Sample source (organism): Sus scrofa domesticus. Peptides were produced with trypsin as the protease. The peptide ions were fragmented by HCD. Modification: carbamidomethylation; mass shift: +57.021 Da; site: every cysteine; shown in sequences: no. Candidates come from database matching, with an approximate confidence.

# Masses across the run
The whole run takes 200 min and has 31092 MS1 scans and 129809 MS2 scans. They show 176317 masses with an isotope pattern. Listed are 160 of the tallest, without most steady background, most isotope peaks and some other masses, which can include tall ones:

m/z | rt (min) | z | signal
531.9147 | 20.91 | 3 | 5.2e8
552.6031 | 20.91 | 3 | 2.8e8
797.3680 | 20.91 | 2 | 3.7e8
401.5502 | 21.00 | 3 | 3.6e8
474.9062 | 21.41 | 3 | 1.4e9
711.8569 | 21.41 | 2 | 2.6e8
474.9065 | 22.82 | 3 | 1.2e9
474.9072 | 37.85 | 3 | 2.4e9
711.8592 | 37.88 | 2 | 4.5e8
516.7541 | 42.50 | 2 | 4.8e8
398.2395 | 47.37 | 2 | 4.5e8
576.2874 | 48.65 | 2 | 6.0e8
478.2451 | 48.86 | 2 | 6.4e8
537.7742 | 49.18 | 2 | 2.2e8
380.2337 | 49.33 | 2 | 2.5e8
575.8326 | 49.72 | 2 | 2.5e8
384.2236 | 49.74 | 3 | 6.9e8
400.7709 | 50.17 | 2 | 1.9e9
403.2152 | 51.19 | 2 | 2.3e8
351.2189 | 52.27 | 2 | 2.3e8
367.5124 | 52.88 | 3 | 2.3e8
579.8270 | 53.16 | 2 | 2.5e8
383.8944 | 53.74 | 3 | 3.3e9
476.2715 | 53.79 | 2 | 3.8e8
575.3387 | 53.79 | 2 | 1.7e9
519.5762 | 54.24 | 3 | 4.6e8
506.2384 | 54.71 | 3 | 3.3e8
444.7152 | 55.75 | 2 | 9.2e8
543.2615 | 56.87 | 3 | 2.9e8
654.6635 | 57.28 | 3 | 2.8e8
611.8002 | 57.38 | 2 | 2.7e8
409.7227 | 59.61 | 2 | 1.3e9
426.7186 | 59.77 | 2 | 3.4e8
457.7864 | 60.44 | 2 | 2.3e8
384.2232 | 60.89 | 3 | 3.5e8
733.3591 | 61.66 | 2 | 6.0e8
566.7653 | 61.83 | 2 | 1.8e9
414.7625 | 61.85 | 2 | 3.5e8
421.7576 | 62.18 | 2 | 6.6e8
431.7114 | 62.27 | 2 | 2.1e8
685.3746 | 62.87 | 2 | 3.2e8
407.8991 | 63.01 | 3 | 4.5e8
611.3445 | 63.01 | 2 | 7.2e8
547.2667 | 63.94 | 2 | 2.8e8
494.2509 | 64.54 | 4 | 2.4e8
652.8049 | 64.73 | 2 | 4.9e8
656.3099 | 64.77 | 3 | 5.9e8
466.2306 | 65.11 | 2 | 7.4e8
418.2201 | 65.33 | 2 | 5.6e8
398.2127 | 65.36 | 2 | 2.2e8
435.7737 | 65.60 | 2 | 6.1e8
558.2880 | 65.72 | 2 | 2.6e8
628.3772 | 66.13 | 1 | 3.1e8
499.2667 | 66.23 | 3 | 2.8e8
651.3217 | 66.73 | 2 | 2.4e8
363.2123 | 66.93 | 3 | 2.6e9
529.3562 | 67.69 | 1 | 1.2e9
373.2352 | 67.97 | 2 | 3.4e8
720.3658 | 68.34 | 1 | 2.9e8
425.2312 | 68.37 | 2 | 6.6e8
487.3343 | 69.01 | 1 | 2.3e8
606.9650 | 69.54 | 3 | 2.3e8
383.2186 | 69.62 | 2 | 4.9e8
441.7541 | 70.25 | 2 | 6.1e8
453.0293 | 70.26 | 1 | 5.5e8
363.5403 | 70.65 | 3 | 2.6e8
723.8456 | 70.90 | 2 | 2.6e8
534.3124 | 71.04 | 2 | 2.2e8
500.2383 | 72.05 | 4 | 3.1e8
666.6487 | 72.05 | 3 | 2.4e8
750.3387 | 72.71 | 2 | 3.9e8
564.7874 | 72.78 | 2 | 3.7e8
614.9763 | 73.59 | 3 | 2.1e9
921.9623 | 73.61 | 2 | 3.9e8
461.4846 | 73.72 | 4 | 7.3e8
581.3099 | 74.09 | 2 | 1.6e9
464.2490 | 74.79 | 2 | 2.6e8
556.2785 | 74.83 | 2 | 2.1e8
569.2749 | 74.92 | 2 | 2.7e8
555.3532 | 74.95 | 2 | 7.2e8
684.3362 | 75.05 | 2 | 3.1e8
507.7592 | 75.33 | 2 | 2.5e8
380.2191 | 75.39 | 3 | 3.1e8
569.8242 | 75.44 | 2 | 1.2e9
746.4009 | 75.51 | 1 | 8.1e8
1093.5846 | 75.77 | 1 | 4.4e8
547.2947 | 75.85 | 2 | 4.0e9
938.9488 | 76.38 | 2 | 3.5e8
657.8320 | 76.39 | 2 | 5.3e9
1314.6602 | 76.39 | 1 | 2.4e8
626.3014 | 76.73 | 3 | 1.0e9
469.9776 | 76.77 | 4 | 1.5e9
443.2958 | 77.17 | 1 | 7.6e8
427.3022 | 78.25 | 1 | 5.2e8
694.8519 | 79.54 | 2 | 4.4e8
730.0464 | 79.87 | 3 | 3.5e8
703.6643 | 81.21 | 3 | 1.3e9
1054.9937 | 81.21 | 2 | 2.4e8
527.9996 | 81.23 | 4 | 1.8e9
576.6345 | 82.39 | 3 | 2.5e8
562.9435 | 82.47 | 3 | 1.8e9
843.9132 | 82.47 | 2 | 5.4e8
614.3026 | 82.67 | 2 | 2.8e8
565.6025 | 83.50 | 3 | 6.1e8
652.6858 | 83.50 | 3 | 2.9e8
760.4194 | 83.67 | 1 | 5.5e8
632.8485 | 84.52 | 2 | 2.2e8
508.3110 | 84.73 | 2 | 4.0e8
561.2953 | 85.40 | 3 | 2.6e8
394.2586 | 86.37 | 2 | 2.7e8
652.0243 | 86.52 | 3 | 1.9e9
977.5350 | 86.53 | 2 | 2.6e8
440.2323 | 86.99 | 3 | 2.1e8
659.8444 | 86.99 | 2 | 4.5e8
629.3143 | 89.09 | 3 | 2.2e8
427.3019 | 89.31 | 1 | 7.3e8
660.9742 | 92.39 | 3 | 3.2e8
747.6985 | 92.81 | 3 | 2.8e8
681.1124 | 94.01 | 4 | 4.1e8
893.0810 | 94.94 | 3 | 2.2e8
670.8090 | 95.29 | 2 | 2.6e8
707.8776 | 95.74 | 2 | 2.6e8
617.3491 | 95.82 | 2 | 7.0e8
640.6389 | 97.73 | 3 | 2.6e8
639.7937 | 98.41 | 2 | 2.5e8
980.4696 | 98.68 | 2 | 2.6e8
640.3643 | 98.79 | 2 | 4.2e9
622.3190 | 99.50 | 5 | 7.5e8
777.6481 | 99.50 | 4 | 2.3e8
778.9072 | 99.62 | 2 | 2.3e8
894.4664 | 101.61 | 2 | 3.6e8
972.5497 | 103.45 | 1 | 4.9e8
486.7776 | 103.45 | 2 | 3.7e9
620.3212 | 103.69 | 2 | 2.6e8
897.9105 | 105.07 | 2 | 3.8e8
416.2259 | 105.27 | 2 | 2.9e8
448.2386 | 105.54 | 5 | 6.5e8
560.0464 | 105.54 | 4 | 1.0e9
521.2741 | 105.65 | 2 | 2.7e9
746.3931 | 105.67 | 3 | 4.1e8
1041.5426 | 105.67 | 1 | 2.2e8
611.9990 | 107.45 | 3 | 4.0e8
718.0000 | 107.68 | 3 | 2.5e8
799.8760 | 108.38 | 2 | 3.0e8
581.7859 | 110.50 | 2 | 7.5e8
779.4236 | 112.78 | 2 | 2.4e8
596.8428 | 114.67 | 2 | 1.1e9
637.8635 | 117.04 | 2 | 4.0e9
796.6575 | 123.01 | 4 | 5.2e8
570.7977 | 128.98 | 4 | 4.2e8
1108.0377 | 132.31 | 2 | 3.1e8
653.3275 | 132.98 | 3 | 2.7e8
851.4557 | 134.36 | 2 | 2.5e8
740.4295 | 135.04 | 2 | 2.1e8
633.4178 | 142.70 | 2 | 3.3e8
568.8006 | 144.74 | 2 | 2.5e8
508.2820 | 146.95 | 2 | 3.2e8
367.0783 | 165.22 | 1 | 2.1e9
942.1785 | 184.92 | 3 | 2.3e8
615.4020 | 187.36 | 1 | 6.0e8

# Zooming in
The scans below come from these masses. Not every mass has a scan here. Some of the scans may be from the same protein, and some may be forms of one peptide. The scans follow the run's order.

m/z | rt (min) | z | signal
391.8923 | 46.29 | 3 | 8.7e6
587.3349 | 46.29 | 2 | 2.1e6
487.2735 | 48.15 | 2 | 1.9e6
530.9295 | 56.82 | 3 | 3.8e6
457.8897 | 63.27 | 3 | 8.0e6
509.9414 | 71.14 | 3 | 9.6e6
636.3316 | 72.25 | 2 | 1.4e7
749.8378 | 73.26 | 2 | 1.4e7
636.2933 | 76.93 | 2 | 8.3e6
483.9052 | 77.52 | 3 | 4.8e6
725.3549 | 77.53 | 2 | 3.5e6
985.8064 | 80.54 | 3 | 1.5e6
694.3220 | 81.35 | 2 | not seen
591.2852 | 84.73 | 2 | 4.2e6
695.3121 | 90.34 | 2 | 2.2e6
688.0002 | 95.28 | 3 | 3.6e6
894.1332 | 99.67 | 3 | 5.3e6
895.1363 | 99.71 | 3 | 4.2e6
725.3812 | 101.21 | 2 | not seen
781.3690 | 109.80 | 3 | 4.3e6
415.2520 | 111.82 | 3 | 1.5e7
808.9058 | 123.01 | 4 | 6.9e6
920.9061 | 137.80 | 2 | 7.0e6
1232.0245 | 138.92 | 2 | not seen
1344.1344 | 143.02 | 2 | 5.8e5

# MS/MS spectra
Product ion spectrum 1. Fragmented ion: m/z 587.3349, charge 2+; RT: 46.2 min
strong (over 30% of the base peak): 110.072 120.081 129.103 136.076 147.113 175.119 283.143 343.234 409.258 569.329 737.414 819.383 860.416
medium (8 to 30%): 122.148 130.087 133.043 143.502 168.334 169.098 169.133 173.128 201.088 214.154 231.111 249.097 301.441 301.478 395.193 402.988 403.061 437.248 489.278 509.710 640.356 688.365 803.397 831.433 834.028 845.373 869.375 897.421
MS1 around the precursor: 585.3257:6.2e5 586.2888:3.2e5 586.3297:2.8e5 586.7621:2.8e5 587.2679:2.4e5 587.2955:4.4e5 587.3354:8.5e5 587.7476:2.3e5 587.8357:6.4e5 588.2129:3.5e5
Annotated peaks:
y1	147.113
y3	343.234
y5	569.329
y6	640.356
y7	737.414
b4	437.248
b8	831.433
y1-H2O	129.103
y1-NH3	130.087
b2-H2O	169.098
a4	409.258
int(PAPE)	395.193
immonium H	110.072
Call: VSIHPAPEPVK (almost certain)
Source protein: Complement C3 (C3, P01025)

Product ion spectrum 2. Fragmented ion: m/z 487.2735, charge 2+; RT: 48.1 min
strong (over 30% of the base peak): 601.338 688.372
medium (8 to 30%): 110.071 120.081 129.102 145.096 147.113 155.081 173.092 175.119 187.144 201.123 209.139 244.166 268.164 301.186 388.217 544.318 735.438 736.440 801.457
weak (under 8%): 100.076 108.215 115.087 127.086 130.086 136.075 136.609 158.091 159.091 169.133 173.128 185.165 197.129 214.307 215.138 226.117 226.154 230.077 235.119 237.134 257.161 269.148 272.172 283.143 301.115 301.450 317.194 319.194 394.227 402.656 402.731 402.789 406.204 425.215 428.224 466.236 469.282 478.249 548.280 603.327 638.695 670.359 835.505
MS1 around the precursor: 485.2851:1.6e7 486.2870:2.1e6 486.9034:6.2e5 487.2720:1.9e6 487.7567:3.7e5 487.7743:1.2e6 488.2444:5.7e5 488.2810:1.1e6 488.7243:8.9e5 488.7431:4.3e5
Annotated peaks:
y1	175.119
y3	317.194
y6	544.318
y7	601.338
y8	688.372
y9	801.457
b2	173.092
y1-NH3	158.091
y8-H2O	670.359
b2-H2O	155.081
b3-H2O	268.164
a2	145.096
int(IS-CO)	173.128
int(TI-CO)	187.144
int(TI-H2O)	197.129
int(IS)	201.123
int(TI)	215.138
Call: ATISGGGLAAR (almost certain)
Source protein: Carbonic anhydrase 4 (CA4, A0A8D1G474)

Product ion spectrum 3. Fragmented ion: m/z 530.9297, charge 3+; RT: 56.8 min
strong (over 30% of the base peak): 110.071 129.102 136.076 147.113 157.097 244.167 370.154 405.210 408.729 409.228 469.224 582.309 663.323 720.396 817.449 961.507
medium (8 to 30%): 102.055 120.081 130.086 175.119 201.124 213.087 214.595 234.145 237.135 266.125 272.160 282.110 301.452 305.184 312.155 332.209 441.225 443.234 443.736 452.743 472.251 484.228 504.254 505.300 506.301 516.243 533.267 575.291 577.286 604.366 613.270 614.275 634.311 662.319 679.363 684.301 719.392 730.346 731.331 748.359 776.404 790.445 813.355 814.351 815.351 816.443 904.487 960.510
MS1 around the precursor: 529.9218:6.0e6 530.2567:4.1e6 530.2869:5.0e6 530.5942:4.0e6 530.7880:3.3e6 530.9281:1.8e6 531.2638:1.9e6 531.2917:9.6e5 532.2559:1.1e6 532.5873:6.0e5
Annotated peaks:
y1	147.113
y2	234.145
y4	405.210
y5	533.267
y6	634.311
y7	748.359
b3	370.154
b4	469.224
b5	582.309
b6	679.363
y1-H2O	129.102
y1-NH3	130.086
y5-NH3	516.243
y7-H2O	730.346
y7-NH3	731.331
a4	441.225
immonium H	110.071
immonium Y	136.076
Call: TMHVLPYNTQGNSK selected as M+1 (almost certain)
Source protein: Complement C3 (C3, P01025)

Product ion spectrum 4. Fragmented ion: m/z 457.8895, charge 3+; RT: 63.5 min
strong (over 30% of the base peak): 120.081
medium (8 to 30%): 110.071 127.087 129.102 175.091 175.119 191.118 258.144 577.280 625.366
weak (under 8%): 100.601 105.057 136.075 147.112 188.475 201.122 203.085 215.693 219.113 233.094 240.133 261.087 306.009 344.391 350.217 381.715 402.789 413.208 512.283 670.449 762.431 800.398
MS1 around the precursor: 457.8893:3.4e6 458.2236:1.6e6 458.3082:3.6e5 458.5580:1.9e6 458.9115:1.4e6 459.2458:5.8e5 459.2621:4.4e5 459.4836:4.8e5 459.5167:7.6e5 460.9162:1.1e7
Annotated peaks:
y1	147.112
y3	413.208
y4	512.283
y5	625.366
y6	762.431
y6++	381.715
y9++	577.280
b2	219.113
y1-H2O	129.102
y2-H2O	258.144
a2	191.118
int(AM-CO)	175.091
int(AM)	203.085
int(ME-CO)	233.094
int(ME)	261.087
int(HIV)	350.217
immonium H	110.071
immonium F	120.081
Call: FAMEMHIVHEK (almost certain)
Source protein: Carbonic anhydrase 4 (CA4, A0A8D1G474)

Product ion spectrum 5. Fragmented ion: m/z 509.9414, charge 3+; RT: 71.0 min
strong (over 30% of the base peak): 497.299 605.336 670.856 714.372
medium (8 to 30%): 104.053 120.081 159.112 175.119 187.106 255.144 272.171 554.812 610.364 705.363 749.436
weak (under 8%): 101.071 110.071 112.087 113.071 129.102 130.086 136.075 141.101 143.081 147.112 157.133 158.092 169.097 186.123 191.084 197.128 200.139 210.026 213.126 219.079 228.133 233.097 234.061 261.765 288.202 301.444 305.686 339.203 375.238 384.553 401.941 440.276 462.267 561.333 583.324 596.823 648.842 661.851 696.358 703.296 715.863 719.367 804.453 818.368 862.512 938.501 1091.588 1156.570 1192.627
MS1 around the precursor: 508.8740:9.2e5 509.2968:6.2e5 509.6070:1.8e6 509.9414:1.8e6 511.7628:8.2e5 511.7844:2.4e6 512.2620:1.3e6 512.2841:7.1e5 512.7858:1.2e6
Annotated peaks:
y1	175.119
y2	272.171
y5	610.364
y5++	305.686
y7++	440.276
y8++	497.299
y9++	554.812
y10++	605.336
y11++	670.856
y12++	714.372
b2	187.106
y1-NH3	158.092
y2-NH3	255.144
y6-NH3	749.436
y9-NH3	1091.588
y10-NH3++	596.823
y11-H2O++	661.851
y12-H2O++	705.363
b2-H2O	169.097
a2	159.112
int(SM-CO)	191.084
int(NI-CO)	200.139
int(SM)	219.079
int(NI)	228.133
int(MT)	233.097
int(PLQ)	339.203
immonium Q	101.071
immonium M	104.053
immonium R-NH3	112.087
Call: VSMTDNIRPLQPR selected as M+1 (almost certain)
Source protein: Carbonic anhydrase 4 (CA4, A0A8D1G474)

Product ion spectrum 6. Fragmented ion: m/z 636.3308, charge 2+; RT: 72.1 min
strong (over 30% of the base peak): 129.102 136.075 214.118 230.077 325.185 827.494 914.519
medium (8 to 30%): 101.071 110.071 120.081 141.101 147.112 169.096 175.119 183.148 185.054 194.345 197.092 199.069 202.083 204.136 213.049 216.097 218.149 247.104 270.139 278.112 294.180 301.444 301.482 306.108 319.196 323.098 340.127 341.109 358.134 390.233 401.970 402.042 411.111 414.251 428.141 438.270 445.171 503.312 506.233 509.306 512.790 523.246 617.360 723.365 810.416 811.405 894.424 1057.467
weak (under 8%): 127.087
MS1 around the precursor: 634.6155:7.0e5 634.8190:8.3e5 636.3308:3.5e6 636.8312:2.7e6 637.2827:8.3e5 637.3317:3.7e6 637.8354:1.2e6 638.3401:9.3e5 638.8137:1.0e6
Annotated peaks:
y1	147.112
y2	218.149
y3	319.196
y4	390.233
y5	503.312
y6	617.360
y8	827.494
y8++	414.251
y9	914.519
b2	230.077
b3	358.134
b4	445.171
y1-H2O	129.102
y10-H2O++	512.790
b2-NH3	213.049
b3-H2O	340.127
b3-NH3	341.109
b4-NH3	428.141
a2	202.083
int(QS)	216.097
int(PIN)	325.185
int(PINI)	438.270
int(PINIA)	509.306
immonium Q	101.071
Call: DNQSPINIATAK (almost certain)
Source protein: Carbonic anhydrase 4 (CA4, A0A8D1G474)

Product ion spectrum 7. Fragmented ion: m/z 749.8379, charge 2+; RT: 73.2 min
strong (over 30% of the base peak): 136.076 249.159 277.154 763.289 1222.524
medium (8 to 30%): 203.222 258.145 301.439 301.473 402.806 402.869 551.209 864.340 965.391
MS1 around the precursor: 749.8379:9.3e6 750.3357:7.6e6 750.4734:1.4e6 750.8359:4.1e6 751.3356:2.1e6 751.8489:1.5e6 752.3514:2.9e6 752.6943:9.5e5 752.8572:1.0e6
Annotated peaks:
y4	551.209
y6	763.289
y7	864.340
y8	965.391
y11	1222.524
b2	277.154
y2-H2O	258.145
a2	249.159
immonium Y	136.076
Call: YLGSLTTPDCDEK (highly likely)
Source protein: Carbonic anhydrase 4 (CA4, A0A8D1G474)

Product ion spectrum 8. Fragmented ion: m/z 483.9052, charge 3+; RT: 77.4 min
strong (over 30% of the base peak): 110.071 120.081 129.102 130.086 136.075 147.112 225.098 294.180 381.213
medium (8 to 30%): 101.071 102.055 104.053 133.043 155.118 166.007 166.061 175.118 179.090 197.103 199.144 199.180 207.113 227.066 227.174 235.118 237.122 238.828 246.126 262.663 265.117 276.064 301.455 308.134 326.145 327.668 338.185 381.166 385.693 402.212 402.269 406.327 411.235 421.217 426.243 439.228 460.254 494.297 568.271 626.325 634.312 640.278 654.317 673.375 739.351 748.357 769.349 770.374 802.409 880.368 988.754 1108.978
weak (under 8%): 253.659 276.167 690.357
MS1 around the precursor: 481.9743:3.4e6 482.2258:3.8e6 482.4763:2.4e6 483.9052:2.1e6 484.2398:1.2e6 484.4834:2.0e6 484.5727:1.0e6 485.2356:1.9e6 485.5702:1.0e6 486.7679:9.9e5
Annotated peaks:
y1	147.112
y2	294.180
y3	381.213
y4	494.297
y5	654.317
y5++	327.668
y6	769.349
b3	338.185
b4	439.228
y1-H2O	129.102
y1-NH3	130.086
y2-H2O	276.167
b4-H2O	421.217
a4	411.235
int(SHT-H2O)	308.134
int(SHT)	326.145
immonium E	102.055
immonium H	110.071
immonium F	120.081
immonium C(cam)	133.043
Call: ISHTLEDCISFK (almost certain)
Source protein: Complement C3 (C3, P01025)

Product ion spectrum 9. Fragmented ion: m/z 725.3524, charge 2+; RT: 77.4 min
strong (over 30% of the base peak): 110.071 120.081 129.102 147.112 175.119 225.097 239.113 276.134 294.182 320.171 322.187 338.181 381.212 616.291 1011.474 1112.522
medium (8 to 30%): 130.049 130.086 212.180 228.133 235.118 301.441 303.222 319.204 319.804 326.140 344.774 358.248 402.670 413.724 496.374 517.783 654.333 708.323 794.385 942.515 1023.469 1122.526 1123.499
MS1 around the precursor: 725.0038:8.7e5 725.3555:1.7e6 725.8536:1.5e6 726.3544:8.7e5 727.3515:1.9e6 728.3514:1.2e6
Same neutral mass as scan 8, in a different charge state and at about the same time. Recurring here: that scan's b3, y1, y2 and y3.
Annotated peaks:
y1	147.112
y2	294.182
y3	381.212
y5	654.333
y8	1011.474
y9	1112.522
b3	338.181
y1-H2O	129.102
y1-NH3	130.086
y10-H2O++	616.291
b3-H2O	320.171
int(SH)	225.097
int(HT)	239.113
immonium H	110.071
immonium F	120.081
Call: ISHTLEDCISFK (almost certain)
Source protein: Complement C3 (C3, P01025)

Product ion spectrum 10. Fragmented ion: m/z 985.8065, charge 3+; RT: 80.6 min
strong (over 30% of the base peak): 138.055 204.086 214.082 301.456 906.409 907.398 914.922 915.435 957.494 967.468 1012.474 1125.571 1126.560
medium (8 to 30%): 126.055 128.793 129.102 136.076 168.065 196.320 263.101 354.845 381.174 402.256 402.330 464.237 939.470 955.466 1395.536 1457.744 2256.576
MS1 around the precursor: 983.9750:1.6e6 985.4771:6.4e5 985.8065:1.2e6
Annotated peaks:
y4	464.237
y8	906.409
y17++	914.922
b9	1012.474
b10	1125.571
y1-H2O	129.102
Call: GQQGVQREEIPPADLSDQVPDTESETK selected as M+2 (about even)
Source protein: Complement C3 (C3, P01025), if the peptide is right

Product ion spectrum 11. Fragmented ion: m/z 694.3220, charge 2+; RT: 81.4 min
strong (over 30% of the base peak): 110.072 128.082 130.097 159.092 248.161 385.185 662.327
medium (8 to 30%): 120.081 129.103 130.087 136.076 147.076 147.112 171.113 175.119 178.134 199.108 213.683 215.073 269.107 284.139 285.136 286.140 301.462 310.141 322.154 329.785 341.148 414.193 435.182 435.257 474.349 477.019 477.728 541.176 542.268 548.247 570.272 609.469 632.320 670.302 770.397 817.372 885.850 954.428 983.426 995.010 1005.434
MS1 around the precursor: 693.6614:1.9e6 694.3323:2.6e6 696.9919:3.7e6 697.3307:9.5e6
Annotated peaks:
y1	147.112
y2	248.161
y6	670.302
y7	817.372
y8	954.428
y8++	477.728
b2	171.113
b3	286.140
b5	570.272
y1-H2O	129.103
y1-NH3	130.087
immonium H	110.072
immonium F	120.081
immonium Y	136.076
Call: LGDFHFSGYDTK selected as M+1 (almost certain)
Source protein: Carbonic anhydrase 4 (CA4, A0A8D1G474)

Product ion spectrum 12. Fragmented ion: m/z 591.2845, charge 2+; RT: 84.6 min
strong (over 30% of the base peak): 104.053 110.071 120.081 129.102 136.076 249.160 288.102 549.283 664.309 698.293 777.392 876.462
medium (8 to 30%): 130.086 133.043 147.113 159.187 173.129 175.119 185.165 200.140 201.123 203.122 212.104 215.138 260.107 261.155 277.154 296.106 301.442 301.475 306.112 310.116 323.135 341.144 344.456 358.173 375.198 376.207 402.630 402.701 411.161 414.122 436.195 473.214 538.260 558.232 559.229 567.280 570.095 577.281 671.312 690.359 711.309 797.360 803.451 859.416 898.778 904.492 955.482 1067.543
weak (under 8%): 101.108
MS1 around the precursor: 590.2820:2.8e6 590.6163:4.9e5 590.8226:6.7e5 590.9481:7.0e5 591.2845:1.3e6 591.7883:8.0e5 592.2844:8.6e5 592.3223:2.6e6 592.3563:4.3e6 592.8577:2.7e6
Annotated peaks:
y1	175.119
y3	436.195
y4	549.283
y5	664.309
y6	777.392
y7	876.462
b3	306.112
b3-H2O	288.102
immonium M	104.053
immonium C(cam)	133.043
Call: SSMVLDICTR (almost certain)
Source protein: Complement C3 (C3, P01025)
Likely co-fragmented peptide: FTHGDITSLVCYNNK (3+), giving y1 147.113, y2 261.155, y3 375.198, y4 538.260, b5 558.232, b6 671.312, y5 698.293, y6 797.360

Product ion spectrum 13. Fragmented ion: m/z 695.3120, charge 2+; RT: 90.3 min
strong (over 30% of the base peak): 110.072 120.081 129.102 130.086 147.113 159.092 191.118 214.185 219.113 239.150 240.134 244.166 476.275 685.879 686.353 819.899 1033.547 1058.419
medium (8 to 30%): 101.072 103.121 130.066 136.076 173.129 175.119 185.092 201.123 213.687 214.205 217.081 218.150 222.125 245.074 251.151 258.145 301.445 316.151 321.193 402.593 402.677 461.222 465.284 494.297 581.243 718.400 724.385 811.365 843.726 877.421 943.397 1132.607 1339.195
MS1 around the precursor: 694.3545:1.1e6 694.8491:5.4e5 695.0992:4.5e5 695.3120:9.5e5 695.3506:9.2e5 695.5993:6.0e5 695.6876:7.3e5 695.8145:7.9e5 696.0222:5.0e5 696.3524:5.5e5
Annotated peaks:
y1	147.113
y2	218.150
y4	494.297
y7	943.397
y8	1058.419
b2	219.113
y1-H2O	129.102
y1-NH3	130.086
y2-NH3	201.123
a2	191.118
immonium F	120.081
immonium Y	136.076
Call: AFLDCCEYIAK (almost certain)
Source protein: Complement C3 (C3, P01025)

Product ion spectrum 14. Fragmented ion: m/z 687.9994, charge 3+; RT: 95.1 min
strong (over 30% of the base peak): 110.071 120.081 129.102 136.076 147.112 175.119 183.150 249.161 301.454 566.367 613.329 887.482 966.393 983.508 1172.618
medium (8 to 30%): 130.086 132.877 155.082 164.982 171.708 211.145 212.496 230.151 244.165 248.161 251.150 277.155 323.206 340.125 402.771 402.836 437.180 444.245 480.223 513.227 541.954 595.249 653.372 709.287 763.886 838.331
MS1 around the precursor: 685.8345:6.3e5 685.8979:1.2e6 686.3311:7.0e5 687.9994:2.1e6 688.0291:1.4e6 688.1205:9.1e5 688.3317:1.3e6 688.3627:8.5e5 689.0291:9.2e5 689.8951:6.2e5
Annotated peaks:
y1	175.119
y4	480.223
y5	595.249
y6	709.287
y7	838.331
y8	966.393
b5	613.329
b8	983.508
Call: ERDVILQELQENDSSMR (almost certain)
Source protein: Cytochrome b-c1 complex subunit 1, mitochondrial (UQCRC1, A0A4X1T0P2)

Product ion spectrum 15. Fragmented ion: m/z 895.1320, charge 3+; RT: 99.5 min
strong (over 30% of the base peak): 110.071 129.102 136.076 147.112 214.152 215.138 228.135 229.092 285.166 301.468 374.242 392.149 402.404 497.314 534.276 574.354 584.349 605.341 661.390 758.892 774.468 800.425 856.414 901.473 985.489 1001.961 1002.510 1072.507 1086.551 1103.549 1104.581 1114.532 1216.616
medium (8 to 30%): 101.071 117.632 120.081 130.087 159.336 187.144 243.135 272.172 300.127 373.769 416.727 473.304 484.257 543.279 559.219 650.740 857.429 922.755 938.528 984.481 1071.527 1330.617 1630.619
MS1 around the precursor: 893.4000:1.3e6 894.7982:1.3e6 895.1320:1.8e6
Annotated peaks:
y1	147.112
y3	374.242
y4	473.304
y5	574.354
y6	661.390
y7	774.468
b2	285.166
b4	497.314
b5	584.349
b7	800.425
b8	901.473
b9	1002.510
b10	1103.549
b14++	758.892
y1-H2O	129.102
y1-NH3	130.087
b9-NH3	985.489
b10-NH3	1086.551
b10-H2O++	543.279
int(TL-CO)	187.144
int(TL)	215.138
int(QV)	228.135
int(NN)	229.092
int(NAN)	300.127
immonium Q	101.071
immonium Y	136.076
Call: RQVLSSETTTLN[Deamidated]NANNYLSTVNIK selected as M+2 (less likely); or RQVLSSETTTLNN[Deamidated]ANNYLSTVNIK selected as M+2 (less likely); or RQVLSSETTTLNNAN[Deamidated]NYLSTVNIK selected as M+2 (less likely); or RQVLSSETTTLNNANN[Deamidated]YLSTVNIK selected as M+2 (less likely)
Source protein: Complement C3 (C3, P01025)

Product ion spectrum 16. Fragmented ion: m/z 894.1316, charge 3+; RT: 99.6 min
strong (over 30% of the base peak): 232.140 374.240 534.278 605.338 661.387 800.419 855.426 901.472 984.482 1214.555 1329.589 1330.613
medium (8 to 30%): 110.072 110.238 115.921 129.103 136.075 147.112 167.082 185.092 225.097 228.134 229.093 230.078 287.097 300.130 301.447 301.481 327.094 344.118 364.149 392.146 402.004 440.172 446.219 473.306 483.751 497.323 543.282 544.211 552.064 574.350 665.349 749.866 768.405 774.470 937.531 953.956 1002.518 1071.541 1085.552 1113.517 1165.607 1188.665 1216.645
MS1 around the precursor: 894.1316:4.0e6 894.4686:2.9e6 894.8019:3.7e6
Annotated peaks:
y1	147.112
y3	374.240
y4	473.306
y5	574.350
y6	661.387
y7	774.470
y8	937.531
y10	1165.607
b4	497.323
b7	800.419
b8	901.472
b9	1002.518
b11	1216.645
b17++	953.956
y1-H2O	129.103
b10-H2O	1085.552
b10-H2O++	543.282
b14-NH3++	749.866
int(NNA)	300.130
immonium Y	136.075
Call: RQVLSSETTTLNNANNYLSTVNIK (almost certain)
Source protein: Complement C3 (C3, P01025)
Likely co-fragmented peptide: DNGGLDTEESYPYLGR (2+), giving b2 230.078, y2 232.140, b3 287.097, b4 344.118, y5 605.338, y6 768.405, y7 855.426, y9 1113.517, y11 1329.589

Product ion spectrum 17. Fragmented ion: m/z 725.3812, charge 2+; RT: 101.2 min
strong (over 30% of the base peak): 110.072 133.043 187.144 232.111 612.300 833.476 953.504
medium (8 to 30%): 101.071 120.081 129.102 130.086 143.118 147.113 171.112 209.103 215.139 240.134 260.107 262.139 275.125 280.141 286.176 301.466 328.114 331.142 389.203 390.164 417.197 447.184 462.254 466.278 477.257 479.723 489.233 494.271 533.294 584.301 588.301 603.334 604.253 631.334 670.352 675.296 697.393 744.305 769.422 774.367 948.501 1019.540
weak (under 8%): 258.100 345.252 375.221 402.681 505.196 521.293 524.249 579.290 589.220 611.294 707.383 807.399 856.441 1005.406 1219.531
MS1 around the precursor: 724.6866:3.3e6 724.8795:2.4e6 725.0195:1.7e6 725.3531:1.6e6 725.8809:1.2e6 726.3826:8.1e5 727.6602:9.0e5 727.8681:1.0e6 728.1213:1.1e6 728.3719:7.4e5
Annotated peaks:
y1	147.113
y3	345.252
y7	833.476
y8	948.501
y9	1019.540
b2	171.112
b3	331.142
y1-H2O	129.102
y1-NH3	130.086
a2	143.118
immonium C(cam)	133.043
Call: GICVADPYEVVVK selected as M+1 (almost certain)
Source protein: Complement C3 (C3, P01025)

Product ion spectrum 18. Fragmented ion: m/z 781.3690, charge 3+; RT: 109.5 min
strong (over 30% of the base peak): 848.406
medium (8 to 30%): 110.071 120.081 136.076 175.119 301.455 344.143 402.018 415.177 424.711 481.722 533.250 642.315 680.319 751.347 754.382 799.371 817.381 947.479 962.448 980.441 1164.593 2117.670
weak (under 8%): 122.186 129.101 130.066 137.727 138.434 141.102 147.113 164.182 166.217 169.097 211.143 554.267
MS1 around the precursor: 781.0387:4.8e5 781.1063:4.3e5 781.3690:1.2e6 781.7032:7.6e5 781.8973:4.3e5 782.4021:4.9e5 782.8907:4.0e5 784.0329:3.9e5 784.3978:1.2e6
Annotated peaks:
y1	175.119
y4	533.250
y5	680.319
y6	751.347
y7	848.406
y7++	424.711
y8	947.479
b8	817.381
b9	980.441
y3-NH3	415.177
b5-H2O	554.267
b8-H2O	799.371
b9-H2O	962.448
b9-H2O++	481.722
int(PA-CO)	141.102
int(PA)	169.097
int(VED)	344.143
immonium H	110.071
immonium F	120.081
immonium Y	136.076
Call: HFSSLSGTYVEDAVPAFTPCR selected as M+1 (highly likely)
Source protein: Cytochrome b-c1 complex subunit 1, mitochondrial (UQCRC1, A0A4X1T0P2)

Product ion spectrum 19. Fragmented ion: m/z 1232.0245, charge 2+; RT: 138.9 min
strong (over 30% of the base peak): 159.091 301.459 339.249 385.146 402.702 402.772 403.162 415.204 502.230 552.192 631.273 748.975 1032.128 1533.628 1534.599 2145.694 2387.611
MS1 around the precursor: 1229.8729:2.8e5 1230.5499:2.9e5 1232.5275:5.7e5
Annotated peaks:
y13	1533.628
b3	403.162
b4	502.230
b5	631.273
b3-H2O	385.146
immonium W	159.091
Call: DTWVELWPDGDVCQDEENQK (about even)
Source protein: Complement C3 (C3, P01025), if the peptide is right

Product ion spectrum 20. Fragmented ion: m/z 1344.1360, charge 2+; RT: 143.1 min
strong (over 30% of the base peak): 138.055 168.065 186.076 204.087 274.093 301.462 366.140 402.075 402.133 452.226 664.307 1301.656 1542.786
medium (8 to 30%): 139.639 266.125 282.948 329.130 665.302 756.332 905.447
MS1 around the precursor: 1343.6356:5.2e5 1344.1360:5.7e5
Annotated peaks:
y3	452.226
y5	664.307
y7	905.447
y11	1301.656
y14	1542.786
int(CPA)	329.130
Call: YFYDQCPAVAGLGPIEQLPDYNR selected as M+1 (about even)
Source protein: Cytochrome b-c1 complex subunit 1, mitochondrial (UQCRC1, A0A4X1T0P2), if the peptide is right

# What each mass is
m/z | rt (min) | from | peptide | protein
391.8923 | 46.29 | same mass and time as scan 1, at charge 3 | VSIHPAPEPVK | C3
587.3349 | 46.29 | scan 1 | VSIHPAPEPVK | C3
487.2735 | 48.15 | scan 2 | ATISGGGLAAR | CA4
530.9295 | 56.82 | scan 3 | TMHVLPYNTQGNSK selected as M+1 | C3
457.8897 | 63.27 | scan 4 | FAMEMHIVHEK | CA4
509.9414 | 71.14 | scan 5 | VSMTDNIRPLQPR selected as M+1 | CA4
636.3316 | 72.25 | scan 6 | DNQSPINIATAK | CA4
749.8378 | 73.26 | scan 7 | YLGSLTTPDCDEK | CA4
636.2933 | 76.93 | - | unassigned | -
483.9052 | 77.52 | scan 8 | ISHTLEDCISFK | C3
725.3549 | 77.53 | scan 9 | ISHTLEDCISFK | C3
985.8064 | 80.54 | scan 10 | GQQGVQREEIPPADLSDQVPDTESETK selected as M+2 (uncertain) | C3, if the peptide is right
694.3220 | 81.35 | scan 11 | LGDFHFSGYDTK selected as M+1 | CA4
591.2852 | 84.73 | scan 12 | SSMVLDICTR | C3
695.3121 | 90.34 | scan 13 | AFLDCCEYIAK | C3
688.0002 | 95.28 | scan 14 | ERDVILQELQENDSSMR | UQCRC1
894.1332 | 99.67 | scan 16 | RQVLSSETTTLNNANNYLSTVNIK | C3
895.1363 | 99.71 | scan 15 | RQVLSSETTTLN[Deamidated]NANNYLSTVNIK selected as M+2 (uncertain) | C3
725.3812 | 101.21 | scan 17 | GICVADPYEVVVK selected as M+1 | C3
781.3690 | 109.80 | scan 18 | HFSSLSGTYVEDAVPAFTPCR selected as M+1 | UQCRC1
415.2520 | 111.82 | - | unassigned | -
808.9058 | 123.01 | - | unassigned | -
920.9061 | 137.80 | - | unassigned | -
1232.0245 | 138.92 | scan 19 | DTWVELWPDGDVCQDEENQK (uncertain) | C3, if the peptide is right
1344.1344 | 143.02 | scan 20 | YFYDQCPAVAGLGPIEQLPDYNR selected as M+1 (uncertain) | UQCRC1, if the peptide is right

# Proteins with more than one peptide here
- Scans 1, 3, 8, 9, 12, 13, 15, 16 and 17: 7 peptides of Complement C3 (C3, P01025). These scans cover residues 66-89, 438-451, 721-731, 812-824, 1363-1373, 1380-1389 and 1449-1460 of its 1661 residues. Scans 10 and 19 may belong here too.
- Scans 2, 4, 5, 6, 7 and 11: 6 peptides of Carbonic anhydrase 4 (CA4, A0A8D1G474). These scans cover residues 49-60, 67-78, 98-108, 135-145, 300-312 and 344-356 of its 392 residues.
- Scans 14 and 18: 2 peptides of Cytochrome b-c1 complex subunit 1, mitochondrial (UQCRC1, A0A4X1T0P2). These scans cover residues 172-188 and 257-277 of its 534 residues. Scan 20 may belong here too.